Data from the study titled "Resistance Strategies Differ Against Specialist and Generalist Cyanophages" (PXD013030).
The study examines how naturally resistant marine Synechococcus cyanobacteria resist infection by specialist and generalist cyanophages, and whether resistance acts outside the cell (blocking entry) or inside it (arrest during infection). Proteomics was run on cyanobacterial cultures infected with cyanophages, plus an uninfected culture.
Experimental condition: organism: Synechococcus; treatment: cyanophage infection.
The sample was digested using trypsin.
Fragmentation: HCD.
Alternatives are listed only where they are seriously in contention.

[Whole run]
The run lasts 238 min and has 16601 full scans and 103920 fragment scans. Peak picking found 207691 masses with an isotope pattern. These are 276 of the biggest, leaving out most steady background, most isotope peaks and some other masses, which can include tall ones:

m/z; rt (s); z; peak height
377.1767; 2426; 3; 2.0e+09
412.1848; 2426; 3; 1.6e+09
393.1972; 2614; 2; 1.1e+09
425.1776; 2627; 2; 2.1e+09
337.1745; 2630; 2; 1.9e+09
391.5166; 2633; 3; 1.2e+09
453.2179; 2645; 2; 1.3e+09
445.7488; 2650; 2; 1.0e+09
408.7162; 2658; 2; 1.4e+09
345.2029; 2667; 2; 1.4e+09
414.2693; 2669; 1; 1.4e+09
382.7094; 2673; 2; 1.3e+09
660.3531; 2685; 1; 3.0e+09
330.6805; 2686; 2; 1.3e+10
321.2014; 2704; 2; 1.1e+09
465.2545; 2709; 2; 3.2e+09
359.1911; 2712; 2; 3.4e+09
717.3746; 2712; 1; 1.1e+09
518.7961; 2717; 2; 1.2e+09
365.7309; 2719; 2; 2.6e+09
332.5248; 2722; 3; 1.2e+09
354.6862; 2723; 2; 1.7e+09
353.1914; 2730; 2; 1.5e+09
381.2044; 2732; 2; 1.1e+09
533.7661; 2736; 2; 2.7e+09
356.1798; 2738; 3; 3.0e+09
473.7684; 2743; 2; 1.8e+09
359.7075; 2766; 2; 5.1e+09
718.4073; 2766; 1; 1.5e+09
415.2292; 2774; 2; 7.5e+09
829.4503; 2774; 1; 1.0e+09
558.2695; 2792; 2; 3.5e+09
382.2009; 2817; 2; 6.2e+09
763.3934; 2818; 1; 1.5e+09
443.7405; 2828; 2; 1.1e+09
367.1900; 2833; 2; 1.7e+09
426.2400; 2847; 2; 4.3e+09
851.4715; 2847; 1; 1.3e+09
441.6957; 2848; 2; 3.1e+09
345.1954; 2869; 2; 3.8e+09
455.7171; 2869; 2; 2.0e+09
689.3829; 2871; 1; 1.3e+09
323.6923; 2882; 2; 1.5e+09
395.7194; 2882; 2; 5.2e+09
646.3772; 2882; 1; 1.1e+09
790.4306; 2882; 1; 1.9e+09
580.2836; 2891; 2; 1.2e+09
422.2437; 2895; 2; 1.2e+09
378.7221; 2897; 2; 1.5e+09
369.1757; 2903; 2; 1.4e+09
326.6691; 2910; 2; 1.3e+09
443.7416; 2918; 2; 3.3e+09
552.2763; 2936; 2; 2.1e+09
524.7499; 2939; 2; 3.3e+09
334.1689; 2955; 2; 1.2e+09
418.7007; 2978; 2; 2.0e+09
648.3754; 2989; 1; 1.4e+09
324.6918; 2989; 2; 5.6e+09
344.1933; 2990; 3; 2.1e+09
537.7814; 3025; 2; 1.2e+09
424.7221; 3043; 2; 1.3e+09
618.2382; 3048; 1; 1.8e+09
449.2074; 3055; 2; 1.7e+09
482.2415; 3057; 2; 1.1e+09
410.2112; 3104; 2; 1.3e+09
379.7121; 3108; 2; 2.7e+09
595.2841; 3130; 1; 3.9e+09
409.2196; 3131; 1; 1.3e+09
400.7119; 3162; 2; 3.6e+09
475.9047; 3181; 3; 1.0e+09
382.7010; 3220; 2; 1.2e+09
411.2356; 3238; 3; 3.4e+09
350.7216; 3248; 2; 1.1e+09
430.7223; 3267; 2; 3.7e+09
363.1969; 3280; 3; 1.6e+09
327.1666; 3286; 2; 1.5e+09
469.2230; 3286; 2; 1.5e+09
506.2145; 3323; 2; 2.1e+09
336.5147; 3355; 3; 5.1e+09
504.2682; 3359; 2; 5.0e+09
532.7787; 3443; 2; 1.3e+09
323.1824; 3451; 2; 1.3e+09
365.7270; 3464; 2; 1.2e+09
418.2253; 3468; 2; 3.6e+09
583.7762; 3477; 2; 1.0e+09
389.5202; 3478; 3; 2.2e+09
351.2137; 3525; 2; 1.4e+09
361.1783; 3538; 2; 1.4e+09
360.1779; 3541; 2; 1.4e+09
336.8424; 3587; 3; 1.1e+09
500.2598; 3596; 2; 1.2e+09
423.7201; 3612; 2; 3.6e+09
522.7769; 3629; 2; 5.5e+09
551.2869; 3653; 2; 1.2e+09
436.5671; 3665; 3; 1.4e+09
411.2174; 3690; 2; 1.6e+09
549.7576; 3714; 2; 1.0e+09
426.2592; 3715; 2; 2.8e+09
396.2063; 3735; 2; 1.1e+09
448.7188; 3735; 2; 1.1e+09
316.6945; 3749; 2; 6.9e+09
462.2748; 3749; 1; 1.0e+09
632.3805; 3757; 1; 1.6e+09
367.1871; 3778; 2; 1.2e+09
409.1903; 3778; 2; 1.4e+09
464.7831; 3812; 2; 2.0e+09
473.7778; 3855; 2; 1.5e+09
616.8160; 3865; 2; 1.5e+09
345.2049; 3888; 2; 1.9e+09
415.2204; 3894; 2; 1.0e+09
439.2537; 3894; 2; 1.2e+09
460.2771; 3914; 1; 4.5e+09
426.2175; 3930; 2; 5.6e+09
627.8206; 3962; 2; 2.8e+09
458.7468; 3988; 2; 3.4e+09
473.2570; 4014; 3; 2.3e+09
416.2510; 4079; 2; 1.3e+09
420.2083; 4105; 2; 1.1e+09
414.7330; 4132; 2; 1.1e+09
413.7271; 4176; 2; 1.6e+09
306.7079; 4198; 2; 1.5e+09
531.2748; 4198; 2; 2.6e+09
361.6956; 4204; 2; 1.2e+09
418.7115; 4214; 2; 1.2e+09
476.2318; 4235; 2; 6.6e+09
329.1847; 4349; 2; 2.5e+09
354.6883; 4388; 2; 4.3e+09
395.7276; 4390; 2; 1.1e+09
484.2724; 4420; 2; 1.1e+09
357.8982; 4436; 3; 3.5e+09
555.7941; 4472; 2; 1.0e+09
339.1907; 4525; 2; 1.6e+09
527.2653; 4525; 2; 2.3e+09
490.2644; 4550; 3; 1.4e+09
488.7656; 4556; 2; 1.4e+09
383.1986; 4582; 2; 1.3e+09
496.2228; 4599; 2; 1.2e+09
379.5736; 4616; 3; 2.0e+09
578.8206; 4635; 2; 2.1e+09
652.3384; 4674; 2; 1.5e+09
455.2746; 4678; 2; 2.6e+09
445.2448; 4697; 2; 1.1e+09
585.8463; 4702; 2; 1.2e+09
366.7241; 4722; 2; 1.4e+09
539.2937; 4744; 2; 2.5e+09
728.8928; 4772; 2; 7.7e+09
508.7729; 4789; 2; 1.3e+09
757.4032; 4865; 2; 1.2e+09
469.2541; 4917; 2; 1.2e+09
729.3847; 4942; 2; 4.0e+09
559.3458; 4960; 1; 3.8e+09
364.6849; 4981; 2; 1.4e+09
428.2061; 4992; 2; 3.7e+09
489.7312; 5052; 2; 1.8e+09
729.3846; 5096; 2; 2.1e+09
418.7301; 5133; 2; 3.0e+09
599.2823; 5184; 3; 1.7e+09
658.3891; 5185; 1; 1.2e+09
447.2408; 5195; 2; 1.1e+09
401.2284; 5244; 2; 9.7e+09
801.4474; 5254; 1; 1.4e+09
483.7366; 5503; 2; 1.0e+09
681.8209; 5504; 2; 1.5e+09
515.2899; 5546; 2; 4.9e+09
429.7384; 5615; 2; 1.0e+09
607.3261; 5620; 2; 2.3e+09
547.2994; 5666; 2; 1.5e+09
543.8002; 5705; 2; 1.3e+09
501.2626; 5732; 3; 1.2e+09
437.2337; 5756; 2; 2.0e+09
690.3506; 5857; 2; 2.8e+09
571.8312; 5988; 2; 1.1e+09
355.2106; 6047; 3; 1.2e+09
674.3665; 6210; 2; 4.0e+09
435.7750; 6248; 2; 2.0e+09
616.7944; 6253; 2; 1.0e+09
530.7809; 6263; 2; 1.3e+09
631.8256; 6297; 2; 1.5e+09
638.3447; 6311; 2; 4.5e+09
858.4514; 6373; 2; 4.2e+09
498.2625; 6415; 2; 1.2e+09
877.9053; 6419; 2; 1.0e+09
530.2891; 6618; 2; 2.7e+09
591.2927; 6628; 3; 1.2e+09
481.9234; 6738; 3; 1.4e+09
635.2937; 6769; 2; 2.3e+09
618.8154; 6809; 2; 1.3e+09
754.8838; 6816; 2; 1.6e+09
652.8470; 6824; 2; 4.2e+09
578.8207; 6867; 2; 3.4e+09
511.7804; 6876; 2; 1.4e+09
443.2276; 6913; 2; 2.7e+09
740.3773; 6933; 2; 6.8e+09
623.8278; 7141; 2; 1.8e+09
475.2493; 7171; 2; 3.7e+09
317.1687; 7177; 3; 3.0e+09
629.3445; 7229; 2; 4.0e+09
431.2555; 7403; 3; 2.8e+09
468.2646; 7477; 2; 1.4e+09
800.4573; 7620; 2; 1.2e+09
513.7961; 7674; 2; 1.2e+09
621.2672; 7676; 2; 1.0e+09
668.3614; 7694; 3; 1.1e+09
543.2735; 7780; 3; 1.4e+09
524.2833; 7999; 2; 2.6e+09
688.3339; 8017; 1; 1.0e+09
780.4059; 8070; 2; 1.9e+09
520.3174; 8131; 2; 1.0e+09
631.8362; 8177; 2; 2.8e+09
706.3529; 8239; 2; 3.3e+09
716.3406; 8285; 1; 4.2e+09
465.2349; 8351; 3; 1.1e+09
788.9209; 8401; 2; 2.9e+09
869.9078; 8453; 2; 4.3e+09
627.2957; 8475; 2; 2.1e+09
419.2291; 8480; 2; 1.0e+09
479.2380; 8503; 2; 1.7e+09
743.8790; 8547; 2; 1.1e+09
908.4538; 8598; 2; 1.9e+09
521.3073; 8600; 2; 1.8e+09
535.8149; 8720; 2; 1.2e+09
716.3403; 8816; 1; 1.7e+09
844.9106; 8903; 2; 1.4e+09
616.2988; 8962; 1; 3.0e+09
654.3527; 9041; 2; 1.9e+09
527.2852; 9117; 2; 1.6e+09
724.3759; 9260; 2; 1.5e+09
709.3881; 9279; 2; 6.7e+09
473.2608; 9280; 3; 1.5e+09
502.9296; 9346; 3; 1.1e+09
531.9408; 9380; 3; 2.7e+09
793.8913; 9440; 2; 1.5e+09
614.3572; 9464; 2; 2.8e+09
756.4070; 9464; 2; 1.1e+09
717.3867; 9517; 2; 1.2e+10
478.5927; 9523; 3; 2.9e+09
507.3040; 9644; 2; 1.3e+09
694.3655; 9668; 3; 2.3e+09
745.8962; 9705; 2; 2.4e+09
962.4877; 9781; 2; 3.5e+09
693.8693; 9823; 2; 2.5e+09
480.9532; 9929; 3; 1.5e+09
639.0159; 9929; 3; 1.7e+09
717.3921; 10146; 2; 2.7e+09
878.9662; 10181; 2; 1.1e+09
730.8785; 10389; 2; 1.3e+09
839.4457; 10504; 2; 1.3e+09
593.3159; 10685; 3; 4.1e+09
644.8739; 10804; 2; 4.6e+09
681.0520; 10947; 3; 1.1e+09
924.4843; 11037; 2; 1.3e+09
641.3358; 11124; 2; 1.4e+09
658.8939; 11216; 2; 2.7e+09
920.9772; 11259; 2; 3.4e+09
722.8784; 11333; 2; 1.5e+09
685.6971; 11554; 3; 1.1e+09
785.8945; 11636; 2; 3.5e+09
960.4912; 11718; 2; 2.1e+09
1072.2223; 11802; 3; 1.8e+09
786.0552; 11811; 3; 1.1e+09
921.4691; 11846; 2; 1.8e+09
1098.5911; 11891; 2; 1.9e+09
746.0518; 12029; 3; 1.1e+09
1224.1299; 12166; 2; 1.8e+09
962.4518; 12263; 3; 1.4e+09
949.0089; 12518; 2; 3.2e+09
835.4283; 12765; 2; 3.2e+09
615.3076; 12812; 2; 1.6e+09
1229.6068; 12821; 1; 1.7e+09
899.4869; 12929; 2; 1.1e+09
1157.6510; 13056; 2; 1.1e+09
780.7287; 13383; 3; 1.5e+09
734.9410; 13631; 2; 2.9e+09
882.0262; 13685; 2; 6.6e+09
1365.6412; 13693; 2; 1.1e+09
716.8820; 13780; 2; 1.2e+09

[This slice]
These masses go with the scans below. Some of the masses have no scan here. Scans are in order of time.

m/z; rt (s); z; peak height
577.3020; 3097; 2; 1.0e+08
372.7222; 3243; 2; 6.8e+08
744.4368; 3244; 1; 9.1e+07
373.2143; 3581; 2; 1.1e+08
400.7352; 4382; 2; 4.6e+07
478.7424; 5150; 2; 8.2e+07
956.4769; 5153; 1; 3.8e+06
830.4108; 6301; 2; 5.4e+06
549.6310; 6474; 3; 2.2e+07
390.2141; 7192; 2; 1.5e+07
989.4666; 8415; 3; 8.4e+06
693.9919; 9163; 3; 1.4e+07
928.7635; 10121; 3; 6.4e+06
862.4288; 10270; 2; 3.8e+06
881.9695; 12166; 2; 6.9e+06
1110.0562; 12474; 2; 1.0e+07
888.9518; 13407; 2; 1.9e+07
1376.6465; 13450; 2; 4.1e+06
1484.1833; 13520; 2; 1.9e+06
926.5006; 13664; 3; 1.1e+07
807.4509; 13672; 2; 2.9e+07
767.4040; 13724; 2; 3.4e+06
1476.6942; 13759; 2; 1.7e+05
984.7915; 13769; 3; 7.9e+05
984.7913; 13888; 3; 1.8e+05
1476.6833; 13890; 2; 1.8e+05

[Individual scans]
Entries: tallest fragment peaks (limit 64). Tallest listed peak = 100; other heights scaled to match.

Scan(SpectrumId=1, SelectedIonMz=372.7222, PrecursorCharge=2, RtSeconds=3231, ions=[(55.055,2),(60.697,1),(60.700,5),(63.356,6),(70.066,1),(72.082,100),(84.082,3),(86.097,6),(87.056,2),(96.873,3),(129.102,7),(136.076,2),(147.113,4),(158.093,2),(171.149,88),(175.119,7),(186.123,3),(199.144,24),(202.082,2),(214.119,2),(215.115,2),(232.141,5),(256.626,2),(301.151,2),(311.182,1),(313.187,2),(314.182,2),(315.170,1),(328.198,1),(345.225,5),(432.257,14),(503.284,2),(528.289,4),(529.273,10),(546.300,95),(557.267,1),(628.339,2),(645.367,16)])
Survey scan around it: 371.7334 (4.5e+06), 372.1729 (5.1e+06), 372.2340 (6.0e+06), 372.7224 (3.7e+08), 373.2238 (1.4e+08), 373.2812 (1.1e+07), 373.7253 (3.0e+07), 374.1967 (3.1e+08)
Proposed sequence: VVNSLGR
Estimated confidence: 99%
Alternatives: -
Fragment matches:
ion	m/z
imm V	72.082
imm L/I	86.097
imm N	87.056
y1-NH3	158.093
a2	171.149
y1	175.119
VN-CO internal	186.123
b2	199.144
NS internal	202.082
VN internal	214.119
y2-NH3	215.115
y2	232.141
VNS internal	301.151
b3	313.187
y6-H2O++	314.182
y3-NH3	328.198
y3	345.225
y4	432.257
y5-H2O	528.289
y5-NH3	529.273
y5	546.300
y6-NH3	628.339
y6	645.367

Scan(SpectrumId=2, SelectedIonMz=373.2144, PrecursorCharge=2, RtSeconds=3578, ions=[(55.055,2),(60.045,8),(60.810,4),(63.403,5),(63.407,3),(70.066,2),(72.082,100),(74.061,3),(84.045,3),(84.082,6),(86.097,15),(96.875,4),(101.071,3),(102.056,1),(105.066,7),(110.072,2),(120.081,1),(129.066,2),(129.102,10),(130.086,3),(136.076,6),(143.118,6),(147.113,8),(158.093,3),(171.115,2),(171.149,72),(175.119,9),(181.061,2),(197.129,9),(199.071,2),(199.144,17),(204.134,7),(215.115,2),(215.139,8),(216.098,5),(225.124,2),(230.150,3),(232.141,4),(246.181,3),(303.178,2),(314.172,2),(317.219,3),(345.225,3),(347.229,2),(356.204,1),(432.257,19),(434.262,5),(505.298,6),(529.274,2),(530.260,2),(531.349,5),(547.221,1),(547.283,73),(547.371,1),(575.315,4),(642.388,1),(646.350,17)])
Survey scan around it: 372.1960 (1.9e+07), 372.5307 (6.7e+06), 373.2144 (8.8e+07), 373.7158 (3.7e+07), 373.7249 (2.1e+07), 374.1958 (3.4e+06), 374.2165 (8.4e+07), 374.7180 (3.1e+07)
Against scan 1, the neutral mass is about 0.98 Da heavier. The peaks in common include scan 1's b2, y1, y2, y3 and y4. Moved by the same mass: that scan's b3 to 314.172, y5 to 547.283, y6 to 646.350.
Proposed sequence: VVN(deam)SLGR
Estimated confidence: 99%
Alternatives: -
Fragment matches:
ion	m/z
imm S	60.045
imm V	72.082
imm L/I	86.097
LG-CO internal	143.118
y1-NH3	158.093
LG internal	171.115
a2	171.149
y1	175.119
b2	199.144
y2-NH3	215.115
y2	232.141
b3	314.172
y3	345.225
y4	432.257
y5-H2O	529.274
y5-NH3	530.260
y5	547.283
y6	646.350

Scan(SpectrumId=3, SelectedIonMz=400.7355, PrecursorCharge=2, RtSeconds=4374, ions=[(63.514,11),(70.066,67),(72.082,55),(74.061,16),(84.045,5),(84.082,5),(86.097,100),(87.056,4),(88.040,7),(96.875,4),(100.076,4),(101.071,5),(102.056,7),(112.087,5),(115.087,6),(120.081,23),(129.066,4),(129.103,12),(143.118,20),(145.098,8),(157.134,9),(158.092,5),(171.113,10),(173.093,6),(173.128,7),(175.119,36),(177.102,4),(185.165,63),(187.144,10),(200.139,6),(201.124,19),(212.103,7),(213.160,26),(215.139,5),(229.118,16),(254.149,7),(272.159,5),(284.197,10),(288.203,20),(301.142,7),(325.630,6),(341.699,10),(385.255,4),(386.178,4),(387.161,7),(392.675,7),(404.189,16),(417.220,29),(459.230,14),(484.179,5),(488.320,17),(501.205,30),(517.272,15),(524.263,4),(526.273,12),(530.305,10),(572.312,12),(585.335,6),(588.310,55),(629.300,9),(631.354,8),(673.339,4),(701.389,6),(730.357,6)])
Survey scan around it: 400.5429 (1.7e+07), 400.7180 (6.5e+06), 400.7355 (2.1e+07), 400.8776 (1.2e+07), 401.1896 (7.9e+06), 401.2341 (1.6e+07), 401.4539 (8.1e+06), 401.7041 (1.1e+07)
Proposed sequence: VIAIGGDR
Estimated confidence: 99%
Alternatives: -
Fragment matches:
ion	m/z
imm V	72.082
imm L/I	86.097
imm D	88.040
imm R-NH3	112.087
IG-CO internal	143.118
y1-NH3	158.092
IG internal	171.113
y1	175.119
a2	185.165
b2	213.160
b3	284.197
y4-H2O	386.178
y4-NH3	387.161
y4	404.189
y5	517.272
y6	588.310
y7	701.389

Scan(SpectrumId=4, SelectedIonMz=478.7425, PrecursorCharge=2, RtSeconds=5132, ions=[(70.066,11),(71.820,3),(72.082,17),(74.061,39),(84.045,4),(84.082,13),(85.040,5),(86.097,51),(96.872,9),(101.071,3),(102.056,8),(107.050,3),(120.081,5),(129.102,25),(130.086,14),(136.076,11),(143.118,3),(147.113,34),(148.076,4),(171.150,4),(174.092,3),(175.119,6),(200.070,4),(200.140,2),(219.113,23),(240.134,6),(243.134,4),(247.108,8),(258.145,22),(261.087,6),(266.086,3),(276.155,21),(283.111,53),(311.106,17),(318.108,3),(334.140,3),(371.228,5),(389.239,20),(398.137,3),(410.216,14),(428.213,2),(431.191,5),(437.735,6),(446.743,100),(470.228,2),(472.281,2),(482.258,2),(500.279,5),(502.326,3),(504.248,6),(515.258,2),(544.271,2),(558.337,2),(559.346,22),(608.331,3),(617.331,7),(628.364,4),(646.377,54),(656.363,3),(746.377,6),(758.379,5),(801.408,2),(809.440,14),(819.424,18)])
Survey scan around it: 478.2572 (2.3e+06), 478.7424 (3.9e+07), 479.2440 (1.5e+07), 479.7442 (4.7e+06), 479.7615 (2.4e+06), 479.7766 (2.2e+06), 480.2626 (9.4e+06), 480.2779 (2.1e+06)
Proposed sequence: M(ox)YSGILEK
Estimated confidence: 99%
Alternatives: -
Fragment matches:
ion	m/z
imm E-H2O	84.045
imm K-NH3	84.082
imm L/I	86.097
imm E	102.056
y1-H2O	129.102
y1-NH3	130.086
imm Y	136.076
y1	147.113
LE internal	243.134
b2-CH4SO	247.108
y2-H2O	258.145
y2	276.155
a2	283.111
b2	311.106
b3-CH4SO	334.140
y3-H2O	371.228
y3	389.239
b3	398.137
parent-CH4SO++	446.743
parent-NH3++	470.228
y4	502.326
b5-CH4SO	504.248
y5	559.346
b6-CH4SO	617.331
y6-H2O	628.364
y6	646.377
b7-CH4SO	746.377
y7	809.440

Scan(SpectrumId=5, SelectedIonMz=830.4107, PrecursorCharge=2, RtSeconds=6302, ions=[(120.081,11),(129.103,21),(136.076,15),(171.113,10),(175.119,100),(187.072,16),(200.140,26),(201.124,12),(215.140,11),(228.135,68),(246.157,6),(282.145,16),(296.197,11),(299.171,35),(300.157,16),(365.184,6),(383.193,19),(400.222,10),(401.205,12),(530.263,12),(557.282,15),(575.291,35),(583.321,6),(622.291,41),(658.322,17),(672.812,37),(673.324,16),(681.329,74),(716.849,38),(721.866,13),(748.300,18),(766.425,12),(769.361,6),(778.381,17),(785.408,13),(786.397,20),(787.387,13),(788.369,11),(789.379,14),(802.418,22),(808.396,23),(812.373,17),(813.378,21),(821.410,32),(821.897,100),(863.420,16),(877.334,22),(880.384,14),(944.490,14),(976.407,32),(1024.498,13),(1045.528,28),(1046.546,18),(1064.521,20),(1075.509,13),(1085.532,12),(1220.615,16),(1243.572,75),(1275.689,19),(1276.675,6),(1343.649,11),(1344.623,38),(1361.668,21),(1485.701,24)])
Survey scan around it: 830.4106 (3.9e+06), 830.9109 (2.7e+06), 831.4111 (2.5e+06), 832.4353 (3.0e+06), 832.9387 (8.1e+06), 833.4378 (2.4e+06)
Proposed sequence: NLAPVTTC(cam)LDERDR
Estimated confidence: 90%
Alternatives: -
Fragment matches:
ion	m/z
y1	175.119
a2	200.140
VT internal	201.124
b2	228.135
b3-NH3	282.145
b3	299.171
y4-H2O	557.282
y4	575.291
y11-NH3++	672.812
y11++	681.329
y12++	716.849
parent-H2O++	821.410
parent-NH3++	821.897
b10	1085.532
y11-H2O	1343.649
y11-NH3	1344.623
b13	1485.701

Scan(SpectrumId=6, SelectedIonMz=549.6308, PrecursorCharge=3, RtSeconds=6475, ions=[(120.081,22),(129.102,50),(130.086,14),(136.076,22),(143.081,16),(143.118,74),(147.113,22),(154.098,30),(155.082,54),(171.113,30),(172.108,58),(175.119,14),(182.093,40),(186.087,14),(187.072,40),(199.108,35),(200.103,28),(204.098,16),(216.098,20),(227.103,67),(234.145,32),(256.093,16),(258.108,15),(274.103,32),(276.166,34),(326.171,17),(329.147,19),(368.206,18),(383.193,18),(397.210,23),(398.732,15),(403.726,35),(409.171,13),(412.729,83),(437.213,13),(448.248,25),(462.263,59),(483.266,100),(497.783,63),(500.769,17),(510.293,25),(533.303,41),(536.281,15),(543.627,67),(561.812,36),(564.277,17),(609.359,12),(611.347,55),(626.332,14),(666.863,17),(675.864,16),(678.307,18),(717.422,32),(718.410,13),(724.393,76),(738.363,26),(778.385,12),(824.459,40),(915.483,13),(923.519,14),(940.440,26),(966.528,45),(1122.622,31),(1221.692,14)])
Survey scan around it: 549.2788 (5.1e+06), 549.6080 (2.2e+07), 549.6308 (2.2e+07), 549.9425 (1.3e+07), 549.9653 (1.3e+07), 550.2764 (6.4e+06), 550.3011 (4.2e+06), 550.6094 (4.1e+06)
Proposed sequence: QAPEVGVGDK(cam)VLYSK
Estimated confidence: 55%
Alternatives: QAPEVGVGD(cam)KVLYSK [15%]
Positional isomers that this scan does not fully resolve.
Fragment matches, taking the likeliest candidate:
ion	m/z
y1-H2O	129.102
y1-NH3	130.086
imm Y	136.076
y1	147.113
a2	172.108
b2-H2O	182.093
y3++	199.108
b2	200.103
y2	234.145
PEV internal	326.171
GVGD internal	329.147
PEVG internal	383.193
y3	397.210
b4-NH3	409.171
y13+++	483.266
y4	510.293
y9++	533.303
parent-H2O+++	543.627
y10++	561.812
b6-H2O	564.277
y5	609.359
y11++	611.347
y12-H2O++	666.863
y12++	675.864
y13++	724.393
y8	966.528
y10	1122.622
y11	1221.692

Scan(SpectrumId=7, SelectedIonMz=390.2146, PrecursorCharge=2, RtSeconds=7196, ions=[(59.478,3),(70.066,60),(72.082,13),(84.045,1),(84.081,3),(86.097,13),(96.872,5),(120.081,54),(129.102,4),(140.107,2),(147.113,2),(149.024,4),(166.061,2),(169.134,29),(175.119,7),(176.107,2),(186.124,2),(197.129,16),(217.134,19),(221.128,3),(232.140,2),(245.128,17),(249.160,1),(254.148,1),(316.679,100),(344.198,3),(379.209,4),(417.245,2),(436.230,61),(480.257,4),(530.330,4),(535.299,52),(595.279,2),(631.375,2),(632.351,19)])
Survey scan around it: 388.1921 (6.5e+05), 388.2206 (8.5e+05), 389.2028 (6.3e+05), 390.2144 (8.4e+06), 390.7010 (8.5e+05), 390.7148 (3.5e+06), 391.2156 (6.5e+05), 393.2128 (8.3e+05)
Proposed sequence: FPVGFGR
Estimated confidence: 99%
Alternatives: -
Fragment matches:
ion	m/z
imm P	70.066
imm V	72.082
imm F	120.081
PV-CO internal	169.134
y1	175.119
PV internal	197.129
a2	217.134
y2	232.140
b2	245.128
PVG internal	254.148
y6++	316.679
b3	344.198
y3	379.209
y4	436.230
y5	535.299
y6	632.351

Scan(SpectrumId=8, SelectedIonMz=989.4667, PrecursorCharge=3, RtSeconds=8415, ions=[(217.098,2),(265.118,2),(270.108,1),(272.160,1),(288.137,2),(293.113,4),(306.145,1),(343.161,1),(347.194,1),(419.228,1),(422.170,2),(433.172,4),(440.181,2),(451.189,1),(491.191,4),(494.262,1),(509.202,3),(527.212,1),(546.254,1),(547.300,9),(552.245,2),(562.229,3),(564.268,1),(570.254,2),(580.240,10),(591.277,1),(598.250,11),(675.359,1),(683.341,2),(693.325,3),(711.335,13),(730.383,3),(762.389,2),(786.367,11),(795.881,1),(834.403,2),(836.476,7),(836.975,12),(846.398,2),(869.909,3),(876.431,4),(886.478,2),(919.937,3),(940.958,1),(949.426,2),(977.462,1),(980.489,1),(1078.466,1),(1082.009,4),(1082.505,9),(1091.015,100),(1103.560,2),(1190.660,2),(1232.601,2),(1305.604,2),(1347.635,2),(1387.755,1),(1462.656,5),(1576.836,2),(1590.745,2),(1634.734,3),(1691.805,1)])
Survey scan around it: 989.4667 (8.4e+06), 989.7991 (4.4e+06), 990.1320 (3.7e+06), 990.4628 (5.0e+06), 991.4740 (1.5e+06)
Proposed sequence: none found

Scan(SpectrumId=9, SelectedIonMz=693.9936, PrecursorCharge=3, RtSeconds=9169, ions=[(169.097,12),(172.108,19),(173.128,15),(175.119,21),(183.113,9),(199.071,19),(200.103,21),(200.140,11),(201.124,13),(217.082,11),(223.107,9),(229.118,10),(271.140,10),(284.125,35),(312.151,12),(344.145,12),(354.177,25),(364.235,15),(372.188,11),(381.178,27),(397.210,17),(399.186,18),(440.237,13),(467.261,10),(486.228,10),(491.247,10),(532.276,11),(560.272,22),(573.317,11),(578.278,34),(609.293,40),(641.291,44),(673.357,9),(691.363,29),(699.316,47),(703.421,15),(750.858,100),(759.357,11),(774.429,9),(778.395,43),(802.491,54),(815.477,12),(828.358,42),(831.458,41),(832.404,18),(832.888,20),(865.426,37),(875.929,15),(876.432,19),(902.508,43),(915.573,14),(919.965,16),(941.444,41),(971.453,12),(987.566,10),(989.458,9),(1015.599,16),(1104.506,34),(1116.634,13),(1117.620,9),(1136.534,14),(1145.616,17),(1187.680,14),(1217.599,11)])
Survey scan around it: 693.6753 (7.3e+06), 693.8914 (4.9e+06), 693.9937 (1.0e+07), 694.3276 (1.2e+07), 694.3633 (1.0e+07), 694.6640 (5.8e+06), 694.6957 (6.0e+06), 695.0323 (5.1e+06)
Proposed sequence: ESLSYPADLYLEGSDQHR
Estimated confidence: 99%
Alternatives: -
Fragment matches:
ion	m/z
y1	175.119
b2-H2O	199.071
b2	217.082
PAD internal	284.125
PADL internal	397.210
b4-H2O	399.186
y3	440.237
PADLY internal	560.272
PADLYL internal	673.357
y6	699.316
y13++	750.858
y7	828.358
y8	941.444
y9	1104.506
y10	1217.599

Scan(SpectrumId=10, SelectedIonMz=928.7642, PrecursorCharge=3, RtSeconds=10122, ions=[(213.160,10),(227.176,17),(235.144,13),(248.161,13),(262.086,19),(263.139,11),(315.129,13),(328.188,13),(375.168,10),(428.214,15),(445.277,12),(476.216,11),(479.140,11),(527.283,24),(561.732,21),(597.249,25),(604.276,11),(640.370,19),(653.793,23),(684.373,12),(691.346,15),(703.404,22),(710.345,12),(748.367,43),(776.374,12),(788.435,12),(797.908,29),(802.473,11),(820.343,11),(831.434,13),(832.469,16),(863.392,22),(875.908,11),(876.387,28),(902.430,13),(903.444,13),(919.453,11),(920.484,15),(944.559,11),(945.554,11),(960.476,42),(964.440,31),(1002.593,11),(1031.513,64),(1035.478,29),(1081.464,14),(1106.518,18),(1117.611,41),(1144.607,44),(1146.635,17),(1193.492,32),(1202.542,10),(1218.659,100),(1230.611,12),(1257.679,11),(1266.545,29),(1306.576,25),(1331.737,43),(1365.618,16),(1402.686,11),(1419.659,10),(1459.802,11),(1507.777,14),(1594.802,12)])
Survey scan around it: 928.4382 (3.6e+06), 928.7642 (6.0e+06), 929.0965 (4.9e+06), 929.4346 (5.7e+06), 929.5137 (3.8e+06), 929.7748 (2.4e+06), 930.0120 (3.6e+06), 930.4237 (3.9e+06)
Proposed sequence: NMITGAAQM(diox)DGAILVC(cam)AATDGPM(ox)AQTK
Estimated confidence: 20%
Alternatives: NM(diox)ITGAAQMDGAILVC(cam)AATDGPM(ox)AQTK [15%]
Positional isomers that this scan does not fully resolve.
Fragment matches, taking the likeliest candidate:
ion	m/z
y2	248.161
y6	691.346
y7	748.367
y8	863.392
y9	964.440
y10	1035.478
y11	1106.518
b12	1193.492
y12-CH4SO	1202.542
y12	1266.545
b13	1306.576
y13	1365.618
b14	1419.659

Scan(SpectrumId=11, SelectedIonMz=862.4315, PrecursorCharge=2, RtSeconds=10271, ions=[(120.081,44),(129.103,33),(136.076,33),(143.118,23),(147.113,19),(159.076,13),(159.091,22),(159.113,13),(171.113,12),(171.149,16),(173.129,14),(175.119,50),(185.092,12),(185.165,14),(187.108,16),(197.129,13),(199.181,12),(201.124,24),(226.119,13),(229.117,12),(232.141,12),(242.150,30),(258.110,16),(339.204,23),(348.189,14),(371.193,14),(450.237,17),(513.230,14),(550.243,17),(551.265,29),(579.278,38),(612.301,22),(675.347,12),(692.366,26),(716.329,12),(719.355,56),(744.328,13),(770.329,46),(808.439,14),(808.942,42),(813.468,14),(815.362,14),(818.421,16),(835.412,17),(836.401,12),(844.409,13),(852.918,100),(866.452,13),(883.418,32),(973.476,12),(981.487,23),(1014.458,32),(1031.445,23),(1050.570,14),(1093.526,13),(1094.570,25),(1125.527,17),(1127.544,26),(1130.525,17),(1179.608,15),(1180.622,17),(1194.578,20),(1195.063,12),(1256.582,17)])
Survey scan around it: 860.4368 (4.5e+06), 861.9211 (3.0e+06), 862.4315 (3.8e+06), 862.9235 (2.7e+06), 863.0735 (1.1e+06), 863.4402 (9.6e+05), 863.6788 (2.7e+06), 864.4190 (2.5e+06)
Proposed sequence: QPLQELMLGYSDSNK at M+1
Estimated confidence: 90%
Alternatives: -
Fragment matches:
ion	m/z
y1-H2O	129.103
imm Y	136.076
y1	147.113
b2	226.119
b3	339.204
y3	348.189
LQE internal	371.193
b4-NH3	450.237
y5	550.243
b5-NH3	579.278
b6-NH3	692.366
y7	770.329
parent-H2O++	852.918
y8	883.418
y9	1014.458
y10	1127.544
y11	1256.582

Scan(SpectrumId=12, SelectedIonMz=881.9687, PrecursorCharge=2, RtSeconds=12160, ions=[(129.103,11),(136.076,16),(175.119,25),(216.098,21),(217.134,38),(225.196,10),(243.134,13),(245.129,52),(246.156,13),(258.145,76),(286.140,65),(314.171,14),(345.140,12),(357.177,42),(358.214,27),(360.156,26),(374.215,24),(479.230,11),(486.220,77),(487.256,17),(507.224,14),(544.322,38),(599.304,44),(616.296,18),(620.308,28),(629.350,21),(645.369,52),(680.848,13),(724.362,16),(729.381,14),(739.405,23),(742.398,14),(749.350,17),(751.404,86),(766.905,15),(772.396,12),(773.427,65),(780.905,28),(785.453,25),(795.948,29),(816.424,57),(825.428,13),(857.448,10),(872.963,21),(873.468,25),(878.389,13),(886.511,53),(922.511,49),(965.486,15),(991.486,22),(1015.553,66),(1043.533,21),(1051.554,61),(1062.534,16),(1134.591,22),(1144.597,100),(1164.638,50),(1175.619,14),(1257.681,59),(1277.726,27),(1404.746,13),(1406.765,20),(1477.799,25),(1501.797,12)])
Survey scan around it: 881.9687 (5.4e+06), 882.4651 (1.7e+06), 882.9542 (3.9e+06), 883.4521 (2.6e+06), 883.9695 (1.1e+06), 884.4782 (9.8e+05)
Proposed sequence: (cam)-DLAELIEHRPESLAL
Estimated confidence: 80%
Alternatives: D(cam)LAELIEHRPESLAL [10%]
Positional isomers that this scan does not fully resolve.
Fragment matches, taking the likeliest candidate:
ion	m/z
EL internal	243.134
a2	258.145
b2	286.140
LAE internal	314.171
b3	357.177
b4	486.220
b5	599.304
y6	629.350
b11++	680.848
b12++	724.362
y13++	739.405
b13-NH3++	772.396
b13++	780.905
y7	785.453
y14++	795.948
b14++	816.424
parent-H2O++	872.963
parent-H2O++ iso1	873.468
y8	922.511
y9	1051.554
b9	1134.591
y10	1164.638
y11	1277.726
y12	1406.765
y13	1477.799

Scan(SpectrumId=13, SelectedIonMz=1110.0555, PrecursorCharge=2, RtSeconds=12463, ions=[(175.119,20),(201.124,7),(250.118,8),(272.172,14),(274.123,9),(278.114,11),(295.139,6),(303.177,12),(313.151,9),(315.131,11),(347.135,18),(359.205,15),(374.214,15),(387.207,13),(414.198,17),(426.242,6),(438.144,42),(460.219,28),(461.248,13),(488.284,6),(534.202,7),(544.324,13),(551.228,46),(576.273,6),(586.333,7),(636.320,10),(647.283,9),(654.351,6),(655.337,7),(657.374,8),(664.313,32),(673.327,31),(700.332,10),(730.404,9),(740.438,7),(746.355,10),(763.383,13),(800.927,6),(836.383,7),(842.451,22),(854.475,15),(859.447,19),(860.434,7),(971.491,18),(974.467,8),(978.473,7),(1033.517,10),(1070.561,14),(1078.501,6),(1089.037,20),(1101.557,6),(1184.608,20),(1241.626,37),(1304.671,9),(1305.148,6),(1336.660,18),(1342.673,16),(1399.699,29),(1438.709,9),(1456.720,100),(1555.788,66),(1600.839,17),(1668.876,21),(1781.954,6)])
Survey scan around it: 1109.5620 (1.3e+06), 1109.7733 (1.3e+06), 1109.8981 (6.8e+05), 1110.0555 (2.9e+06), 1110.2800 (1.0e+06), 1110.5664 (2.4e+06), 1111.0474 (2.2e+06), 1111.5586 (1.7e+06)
Proposed sequence: NYC(cam)LIVGGTGPLDEWGIAGAR
Estimated confidence: 99%
Alternatives: -
Fragment matches:
ion	m/z
y1	175.119
a2	250.118
C(cam)L internal	274.123
b2	278.114
y3	303.177
GTGP internal	313.151
y4	374.214
C(cam)LI internal	387.207
b3	438.144
b4-NH3	534.202
y6	544.324
b4	551.228
a5	636.320
b5-NH3	647.283
b5	664.313
y7	730.404
b6-NH3	746.355
b6	763.383
y8	859.447
y19++	971.491
y9	974.467
b9	978.473
y11	1184.608
y12	1241.626
y13	1342.673
y14	1399.699
y15-H2O	1438.709
y15	1456.720
y16	1555.788
y17	1668.876
y18	1781.954

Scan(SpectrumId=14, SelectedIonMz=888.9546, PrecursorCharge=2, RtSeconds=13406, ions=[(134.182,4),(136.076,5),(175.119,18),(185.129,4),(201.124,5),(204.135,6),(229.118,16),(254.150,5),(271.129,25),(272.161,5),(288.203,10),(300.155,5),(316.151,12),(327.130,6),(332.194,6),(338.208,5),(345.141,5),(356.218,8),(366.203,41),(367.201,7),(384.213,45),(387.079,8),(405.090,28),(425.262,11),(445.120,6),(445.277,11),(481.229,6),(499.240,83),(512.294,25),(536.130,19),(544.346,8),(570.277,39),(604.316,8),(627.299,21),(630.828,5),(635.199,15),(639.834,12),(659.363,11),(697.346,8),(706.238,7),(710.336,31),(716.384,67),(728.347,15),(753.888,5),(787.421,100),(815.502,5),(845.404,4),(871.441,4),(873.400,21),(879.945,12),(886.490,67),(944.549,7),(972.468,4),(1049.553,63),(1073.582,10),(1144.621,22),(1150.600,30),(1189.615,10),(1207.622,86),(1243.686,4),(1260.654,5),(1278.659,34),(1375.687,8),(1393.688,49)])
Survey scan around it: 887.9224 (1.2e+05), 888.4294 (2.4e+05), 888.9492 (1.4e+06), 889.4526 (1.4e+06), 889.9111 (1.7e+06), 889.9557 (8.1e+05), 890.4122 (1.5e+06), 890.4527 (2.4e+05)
Proposed sequence: unassigned

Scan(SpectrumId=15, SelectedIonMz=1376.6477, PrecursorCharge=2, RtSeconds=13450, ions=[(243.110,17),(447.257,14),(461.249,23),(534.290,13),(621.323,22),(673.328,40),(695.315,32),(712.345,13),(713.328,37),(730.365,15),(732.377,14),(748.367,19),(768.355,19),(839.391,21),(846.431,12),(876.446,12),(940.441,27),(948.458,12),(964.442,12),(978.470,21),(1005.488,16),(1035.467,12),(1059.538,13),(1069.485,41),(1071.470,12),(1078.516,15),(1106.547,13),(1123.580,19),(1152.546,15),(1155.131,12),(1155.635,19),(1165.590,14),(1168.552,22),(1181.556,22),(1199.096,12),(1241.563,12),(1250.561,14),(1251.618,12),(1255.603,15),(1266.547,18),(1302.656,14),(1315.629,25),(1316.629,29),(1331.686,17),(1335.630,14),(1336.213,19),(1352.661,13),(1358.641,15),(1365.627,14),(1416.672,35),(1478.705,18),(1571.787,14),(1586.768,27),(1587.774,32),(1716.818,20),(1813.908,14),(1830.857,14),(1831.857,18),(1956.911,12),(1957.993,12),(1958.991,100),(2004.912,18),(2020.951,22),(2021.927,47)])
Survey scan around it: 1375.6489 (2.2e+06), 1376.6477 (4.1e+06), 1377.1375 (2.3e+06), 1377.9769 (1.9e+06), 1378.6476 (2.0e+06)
Proposed sequence: NMITGAAQMDGAILVC(cam)AATDGPM(ox)AQTK
Estimated confidence: 40%
Alternatives: -
Fragment matches:
ion	m/z
y4	447.257
y6-H2O	673.328
y7-H2O	730.365
y7	748.367
y9	964.442
y10	1035.467
y12	1266.547
y13	1365.627
y14	1478.705
b20	2004.912

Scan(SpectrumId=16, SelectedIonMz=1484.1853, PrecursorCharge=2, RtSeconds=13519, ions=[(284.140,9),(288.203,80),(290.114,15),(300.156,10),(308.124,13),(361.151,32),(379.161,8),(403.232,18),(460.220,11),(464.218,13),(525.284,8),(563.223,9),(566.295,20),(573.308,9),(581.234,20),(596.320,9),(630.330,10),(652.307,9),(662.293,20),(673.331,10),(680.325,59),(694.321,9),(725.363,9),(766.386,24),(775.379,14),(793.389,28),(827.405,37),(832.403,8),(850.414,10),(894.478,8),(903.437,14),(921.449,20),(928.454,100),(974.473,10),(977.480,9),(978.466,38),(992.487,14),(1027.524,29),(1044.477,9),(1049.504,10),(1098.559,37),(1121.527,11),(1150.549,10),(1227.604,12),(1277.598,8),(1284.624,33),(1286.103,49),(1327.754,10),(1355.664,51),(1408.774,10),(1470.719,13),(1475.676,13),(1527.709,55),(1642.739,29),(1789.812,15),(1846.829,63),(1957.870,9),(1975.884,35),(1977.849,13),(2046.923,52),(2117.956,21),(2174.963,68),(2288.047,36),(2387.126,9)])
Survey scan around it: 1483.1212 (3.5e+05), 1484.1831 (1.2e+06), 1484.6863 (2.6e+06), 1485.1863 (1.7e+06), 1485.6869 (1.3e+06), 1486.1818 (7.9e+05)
Proposed sequence: GYSAW(ox)VLGAAEGFDGDAGEAVTFNYDLR
Estimated confidence: 90%
Alternatives: -
Fragment matches:
ion	m/z
y2	288.203
b3-H2O	290.114
EAV internal	300.156
b3	308.124
b4-H2O	361.151
b4	379.161
y3	403.232
SAW(ox)V internal	460.220
b5-H2O	563.223
y4	566.295
b5	581.234
b6-H2O	662.293
b7-H2O	775.379
b7	793.389
y6	827.405
b8-H2O	832.403
b8	850.414
b9-H2O	903.437
b9	921.449
y7	928.454
b10-H2O	974.473
b10	992.487
y8	1027.524
y9	1098.559
b11	1121.527
y10	1227.604
y11	1284.624
y24-H2O++	1286.103
y12	1355.664
parent-NH3++	1475.676
y14	1527.709
y15	1642.739
y16	1789.812
y17	1846.829
y18-H2O	1957.870
y18	1975.884
y19	2046.923
y20	2117.956
y21	2174.963
y23	2387.126

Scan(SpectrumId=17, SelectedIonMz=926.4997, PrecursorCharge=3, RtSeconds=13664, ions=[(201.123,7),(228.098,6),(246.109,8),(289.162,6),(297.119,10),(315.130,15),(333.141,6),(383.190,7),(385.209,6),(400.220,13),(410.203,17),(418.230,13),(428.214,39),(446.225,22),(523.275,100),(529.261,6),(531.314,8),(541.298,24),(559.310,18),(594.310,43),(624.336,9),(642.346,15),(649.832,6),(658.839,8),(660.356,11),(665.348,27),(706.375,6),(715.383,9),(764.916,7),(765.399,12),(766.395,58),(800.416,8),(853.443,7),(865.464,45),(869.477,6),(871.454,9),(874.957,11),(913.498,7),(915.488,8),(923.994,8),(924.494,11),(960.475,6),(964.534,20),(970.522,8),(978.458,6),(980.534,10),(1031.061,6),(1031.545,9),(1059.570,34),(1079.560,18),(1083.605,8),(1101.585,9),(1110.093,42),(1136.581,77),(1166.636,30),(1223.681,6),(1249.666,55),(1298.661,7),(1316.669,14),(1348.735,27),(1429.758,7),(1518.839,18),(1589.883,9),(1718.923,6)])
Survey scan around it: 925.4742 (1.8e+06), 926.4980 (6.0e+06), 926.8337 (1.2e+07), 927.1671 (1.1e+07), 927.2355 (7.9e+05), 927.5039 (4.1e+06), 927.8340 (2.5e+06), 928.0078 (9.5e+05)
Proposed sequence: SGTSLLTGTLQEAGLVLGDVVTAAPHNR
Estimated confidence: 99%
Alternatives: -
Fragment matches:
ion	m/z
SL internal	201.123
b3-H2O	228.098
b3	246.109
y2	289.162
b4-H2O	315.130
b4	333.141
VLGD internal	385.209
GTLQ internal	400.220
a5	418.230
b5-H2O	428.214
b5	446.225
y4	523.275
a6	531.314
b6-H2O	541.298
b6	559.310
y5	594.310
b7-H2O	642.346
b7	660.356
y6	665.348
y7	766.395
b9-H2O	800.416
y8	865.464
b10-H2O	913.498
y18++	923.994
y18++ iso1	924.494
y9	964.534
y19++	980.534
y20++	1031.061
b11	1059.570
y10	1079.560
y22-NH3++	1101.585
y22++	1110.093
y11	1136.581
y23++	1166.636
y12	1249.666
b14-H2O	1298.661
b14	1316.669
y13	1348.735
b15	1429.758
y15	1518.839
y16	1589.883
y17	1718.923

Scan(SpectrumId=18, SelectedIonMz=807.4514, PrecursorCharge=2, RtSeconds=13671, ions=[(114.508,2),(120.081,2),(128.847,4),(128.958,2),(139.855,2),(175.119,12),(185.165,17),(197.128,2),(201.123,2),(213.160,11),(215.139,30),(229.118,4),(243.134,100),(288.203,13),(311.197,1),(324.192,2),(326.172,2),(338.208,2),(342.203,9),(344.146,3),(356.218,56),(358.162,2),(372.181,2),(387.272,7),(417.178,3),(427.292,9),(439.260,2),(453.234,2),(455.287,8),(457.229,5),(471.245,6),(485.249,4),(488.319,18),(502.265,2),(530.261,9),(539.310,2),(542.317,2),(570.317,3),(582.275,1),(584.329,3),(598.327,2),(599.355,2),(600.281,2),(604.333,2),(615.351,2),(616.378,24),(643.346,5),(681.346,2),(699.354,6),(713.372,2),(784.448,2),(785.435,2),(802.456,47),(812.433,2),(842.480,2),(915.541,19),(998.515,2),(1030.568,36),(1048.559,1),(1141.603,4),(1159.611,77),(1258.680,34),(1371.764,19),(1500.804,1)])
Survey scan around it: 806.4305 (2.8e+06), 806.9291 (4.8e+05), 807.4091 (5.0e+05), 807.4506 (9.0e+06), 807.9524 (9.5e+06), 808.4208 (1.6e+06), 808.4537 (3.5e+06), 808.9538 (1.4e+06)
Proposed sequence: LELVEDLWQTVLR
Estimated confidence: 99%
Alternatives: -
Fragment matches:
ion	m/z
y1	175.119
LV-CO internal	185.165
TV internal	201.123
LV internal	213.160
a2	215.139
VE internal	229.118
b2	243.134
y2	288.203
ELV-H2O internal	324.192
b3-H2O	338.208
ELV internal	342.203
VED internal	344.146
b3	356.218
EDL internal	358.162
y3	387.272
a4	427.292
b4	455.287
LVED internal	457.229
ELVE internal	471.245
y4	488.319
b5	584.329
y5-NH3	599.355
y5	616.378
b6-H2O	681.346
b6	699.354
y6-H2O	784.448
y6-NH3	785.435
y6	802.456
b7	812.433
y7	915.541
b8	998.515
y8	1030.568
y9-H2O	1141.603
y9	1159.611
y10	1258.680
y11	1371.764
y12	1500.804

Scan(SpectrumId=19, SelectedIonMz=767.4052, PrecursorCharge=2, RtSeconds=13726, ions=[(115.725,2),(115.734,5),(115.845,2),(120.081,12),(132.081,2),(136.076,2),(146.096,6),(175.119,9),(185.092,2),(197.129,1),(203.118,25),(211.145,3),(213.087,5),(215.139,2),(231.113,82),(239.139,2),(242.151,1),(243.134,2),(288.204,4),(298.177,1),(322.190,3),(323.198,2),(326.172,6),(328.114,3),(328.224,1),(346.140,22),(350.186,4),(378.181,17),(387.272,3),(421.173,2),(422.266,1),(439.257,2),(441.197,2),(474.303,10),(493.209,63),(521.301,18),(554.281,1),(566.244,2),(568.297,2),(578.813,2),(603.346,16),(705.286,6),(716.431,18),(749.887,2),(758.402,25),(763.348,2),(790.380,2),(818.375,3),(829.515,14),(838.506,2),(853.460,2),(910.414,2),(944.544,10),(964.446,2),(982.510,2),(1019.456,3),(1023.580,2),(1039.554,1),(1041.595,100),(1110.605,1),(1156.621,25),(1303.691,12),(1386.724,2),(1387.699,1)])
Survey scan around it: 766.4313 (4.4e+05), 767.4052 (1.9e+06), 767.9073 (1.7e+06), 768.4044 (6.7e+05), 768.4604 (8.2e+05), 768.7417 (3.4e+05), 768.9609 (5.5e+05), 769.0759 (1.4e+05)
Proposed sequence: (+26)-FGFDPDLLESVLR
Estimated confidence: 85%
Alternatives: -
Fragment matches:
ion	m/z
imm F	120.081
a1	146.096
y1	175.119
DP-CO internal	185.092
a2	203.118
DP internal	213.087
LE-CO internal	215.139
b2	231.113
LE internal	243.134
y2	288.204
PDL internal	326.172
DPD internal	328.114
a3	350.186
b3	378.181
y3	387.272
PDLL internal	439.257
DPDL internal	441.197
y4	474.303
b4	493.209
y9++	521.301
PDLLE internal	568.297
y10++	578.813
y5	603.346
b6	705.286
y6	716.431
parent-H2O++	758.402
a7	790.380
b7	818.375
y7	829.515
y8	944.544
y9-H2O	1023.580
y9	1041.595
y10	1156.621
y11	1303.691

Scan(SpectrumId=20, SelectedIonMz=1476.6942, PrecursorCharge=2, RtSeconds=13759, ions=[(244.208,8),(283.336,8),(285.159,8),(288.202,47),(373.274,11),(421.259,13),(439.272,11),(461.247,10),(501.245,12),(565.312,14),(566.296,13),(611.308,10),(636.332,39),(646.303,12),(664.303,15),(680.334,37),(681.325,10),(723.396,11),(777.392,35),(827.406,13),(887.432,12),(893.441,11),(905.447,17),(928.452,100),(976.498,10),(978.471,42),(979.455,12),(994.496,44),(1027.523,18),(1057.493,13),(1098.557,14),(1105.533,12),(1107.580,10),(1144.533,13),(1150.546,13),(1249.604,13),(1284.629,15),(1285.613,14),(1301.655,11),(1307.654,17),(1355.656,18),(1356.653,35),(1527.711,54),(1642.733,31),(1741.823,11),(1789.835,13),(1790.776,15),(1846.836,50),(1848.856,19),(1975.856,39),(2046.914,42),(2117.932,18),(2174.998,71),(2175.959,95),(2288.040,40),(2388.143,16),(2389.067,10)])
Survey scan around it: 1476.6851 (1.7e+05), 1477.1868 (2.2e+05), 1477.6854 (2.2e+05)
Proposed sequence: GYSAWVLGAAEGFDGDAGEAVTFNYDLR at M+1
Estimated confidence: 90%
Alternatives: -
Fragment matches:
ion	m/z
y2	288.202
y4	566.296
b6-H2O	646.303
b6	664.303
y5	680.334
b7	777.392
y6	827.406
b9-H2O	887.432
b9	905.447
y7	928.452
b10	976.498
y8	1027.523
y9	1098.557
b11	1105.533
y22++	1144.533
y11	1284.629
y12	1355.656
y12 iso1	1356.653
y14	1527.711
y15	1642.733
y16	1789.835
y17	1846.836
y18	1975.856
y19	2046.914
y20	2117.932
y21	2174.998
y22	2288.040

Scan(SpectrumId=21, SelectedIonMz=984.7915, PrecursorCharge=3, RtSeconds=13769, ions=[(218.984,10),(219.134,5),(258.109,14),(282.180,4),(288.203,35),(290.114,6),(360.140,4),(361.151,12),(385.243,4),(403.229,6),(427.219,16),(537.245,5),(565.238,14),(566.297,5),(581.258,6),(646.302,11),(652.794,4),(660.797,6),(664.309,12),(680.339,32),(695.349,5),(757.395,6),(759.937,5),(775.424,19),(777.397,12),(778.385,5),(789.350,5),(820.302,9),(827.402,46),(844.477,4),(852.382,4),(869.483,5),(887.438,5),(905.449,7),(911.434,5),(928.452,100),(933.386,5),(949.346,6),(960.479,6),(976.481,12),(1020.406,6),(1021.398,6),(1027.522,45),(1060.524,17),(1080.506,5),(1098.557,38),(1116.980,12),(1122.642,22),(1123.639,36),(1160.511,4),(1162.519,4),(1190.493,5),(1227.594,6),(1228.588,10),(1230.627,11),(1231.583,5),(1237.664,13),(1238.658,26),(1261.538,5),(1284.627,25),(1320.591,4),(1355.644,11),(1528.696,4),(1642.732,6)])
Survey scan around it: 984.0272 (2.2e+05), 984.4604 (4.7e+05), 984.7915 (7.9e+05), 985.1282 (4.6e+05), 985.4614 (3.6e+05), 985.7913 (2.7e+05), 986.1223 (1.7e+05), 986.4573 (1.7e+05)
Proposed sequence: GYSAWVLGAAEGFDGDAGEAVTFNYDLR at M+1
Estimated confidence: 99%
Alternatives: -
Fragment matches:
ion	m/z
AEG internal	258.109
y2	288.203
b3-H2O	290.114
b4-H2O	361.151
y3	403.229
a5	537.245
b5	565.238
y4	566.297
b6-H2O	646.302
b6	664.309
y5	680.339
b7	777.397
y6	827.402
b9-H2O	887.438
b9	905.449
y7-NH3	911.434
y7	928.452
b10	976.481
y8	1027.522
y9	1098.557
y10	1227.594
y10 iso1	1228.588
y11	1284.627
y12	1355.644
y15	1642.732

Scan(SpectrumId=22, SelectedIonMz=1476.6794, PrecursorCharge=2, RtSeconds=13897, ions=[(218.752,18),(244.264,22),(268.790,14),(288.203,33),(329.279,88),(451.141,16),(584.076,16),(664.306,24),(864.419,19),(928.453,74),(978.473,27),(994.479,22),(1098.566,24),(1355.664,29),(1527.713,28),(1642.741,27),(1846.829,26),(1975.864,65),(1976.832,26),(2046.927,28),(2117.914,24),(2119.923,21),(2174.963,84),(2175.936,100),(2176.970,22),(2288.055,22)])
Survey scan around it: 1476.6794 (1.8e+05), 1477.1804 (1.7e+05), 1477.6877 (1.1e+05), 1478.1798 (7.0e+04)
Proposed sequence: GYSAWVLGAAEGFDGDAGEAVTFNYDLR at M+1
Estimated confidence: 90%
Alternatives: -
Fragment matches:
ion	m/z
y2	288.203
b6	664.306
y7	928.453
y9	1098.566
y12	1355.664
y14	1527.713
y15	1642.741
y17	1846.829
y18	1975.864
y19	2046.927
y20	2117.914
y21	2174.963
y22	2288.055

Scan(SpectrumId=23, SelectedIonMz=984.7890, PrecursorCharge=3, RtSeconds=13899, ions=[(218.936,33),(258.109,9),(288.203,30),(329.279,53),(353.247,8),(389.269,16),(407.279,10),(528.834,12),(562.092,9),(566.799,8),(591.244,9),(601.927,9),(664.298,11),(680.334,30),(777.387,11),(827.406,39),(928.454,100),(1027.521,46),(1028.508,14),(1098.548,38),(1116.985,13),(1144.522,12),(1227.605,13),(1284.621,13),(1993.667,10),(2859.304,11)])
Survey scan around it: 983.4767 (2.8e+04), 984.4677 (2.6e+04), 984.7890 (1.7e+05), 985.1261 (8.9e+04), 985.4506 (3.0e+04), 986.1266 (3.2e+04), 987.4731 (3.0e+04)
Proposed sequence: GYSAWVLGAAEGFDGDAGEAVTFNYDLR at M+1
Estimated confidence: 90%
Alternatives: -
Fragment matches:
ion	m/z
AEG internal	258.109
y2	288.203
b6	664.298
y5	680.334
b7	777.387
y6	827.406
y7	928.454
y8	1027.521
y9	1098.548
y22++	1144.522
y10	1227.605
y11	1284.621

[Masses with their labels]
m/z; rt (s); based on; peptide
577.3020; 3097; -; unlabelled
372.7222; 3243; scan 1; VVNSLGR
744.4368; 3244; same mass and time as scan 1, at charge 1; VVNSLGR
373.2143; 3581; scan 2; VVN(deam)SLGR
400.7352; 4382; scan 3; VIAIGGDR
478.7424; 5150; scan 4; M(ox)YSGILEK
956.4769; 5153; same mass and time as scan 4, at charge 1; M(ox)YSGILEK
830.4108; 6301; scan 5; NLAPVTTC(cam)LDERDR
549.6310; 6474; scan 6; QAPEVGVGDK(cam)VLYSK (uncertain)
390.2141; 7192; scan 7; FPVGFGR
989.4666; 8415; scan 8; unlabelled
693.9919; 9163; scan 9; ESLSYPADLYLEGSDQHR
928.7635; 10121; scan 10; NMITGAAQM(diox)DGAILVC(cam)AATDGPM(ox)AQTK (only a guess)
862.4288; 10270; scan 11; QPLQELMLGYSDSNK at M+1
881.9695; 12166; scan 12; (cam)-DLAELIEHRPESLAL (site uncertain)
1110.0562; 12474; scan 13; NYC(cam)LIVGGTGPLDEWGIAGAR
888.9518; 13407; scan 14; unlabelled
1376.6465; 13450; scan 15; NMITGAAQMDGAILVC(cam)AATDGPM(ox)AQTK (only a guess)
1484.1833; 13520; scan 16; GYSAW(ox)VLGAAEGFDGDAGEAVTFNYDLR
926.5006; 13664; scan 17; SGTSLLTGTLQEAGLVLGDVVTAAPHNR
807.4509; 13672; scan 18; LELVEDLWQTVLR
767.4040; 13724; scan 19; (+26)-FGFDPDLLESVLR
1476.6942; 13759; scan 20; GYSAWVLGAAEGFDGDAGEAVTFNYDLR at M+1
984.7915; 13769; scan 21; GYSAWVLGAAEGFDGDAGEAVTFNYDLR at M+1
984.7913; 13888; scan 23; GYSAWVLGAAEGFDGDAGEAVTFNYDLR at M+1
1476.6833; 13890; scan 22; GYSAWVLGAAEGFDGDAGEAVTFNYDLR at M+1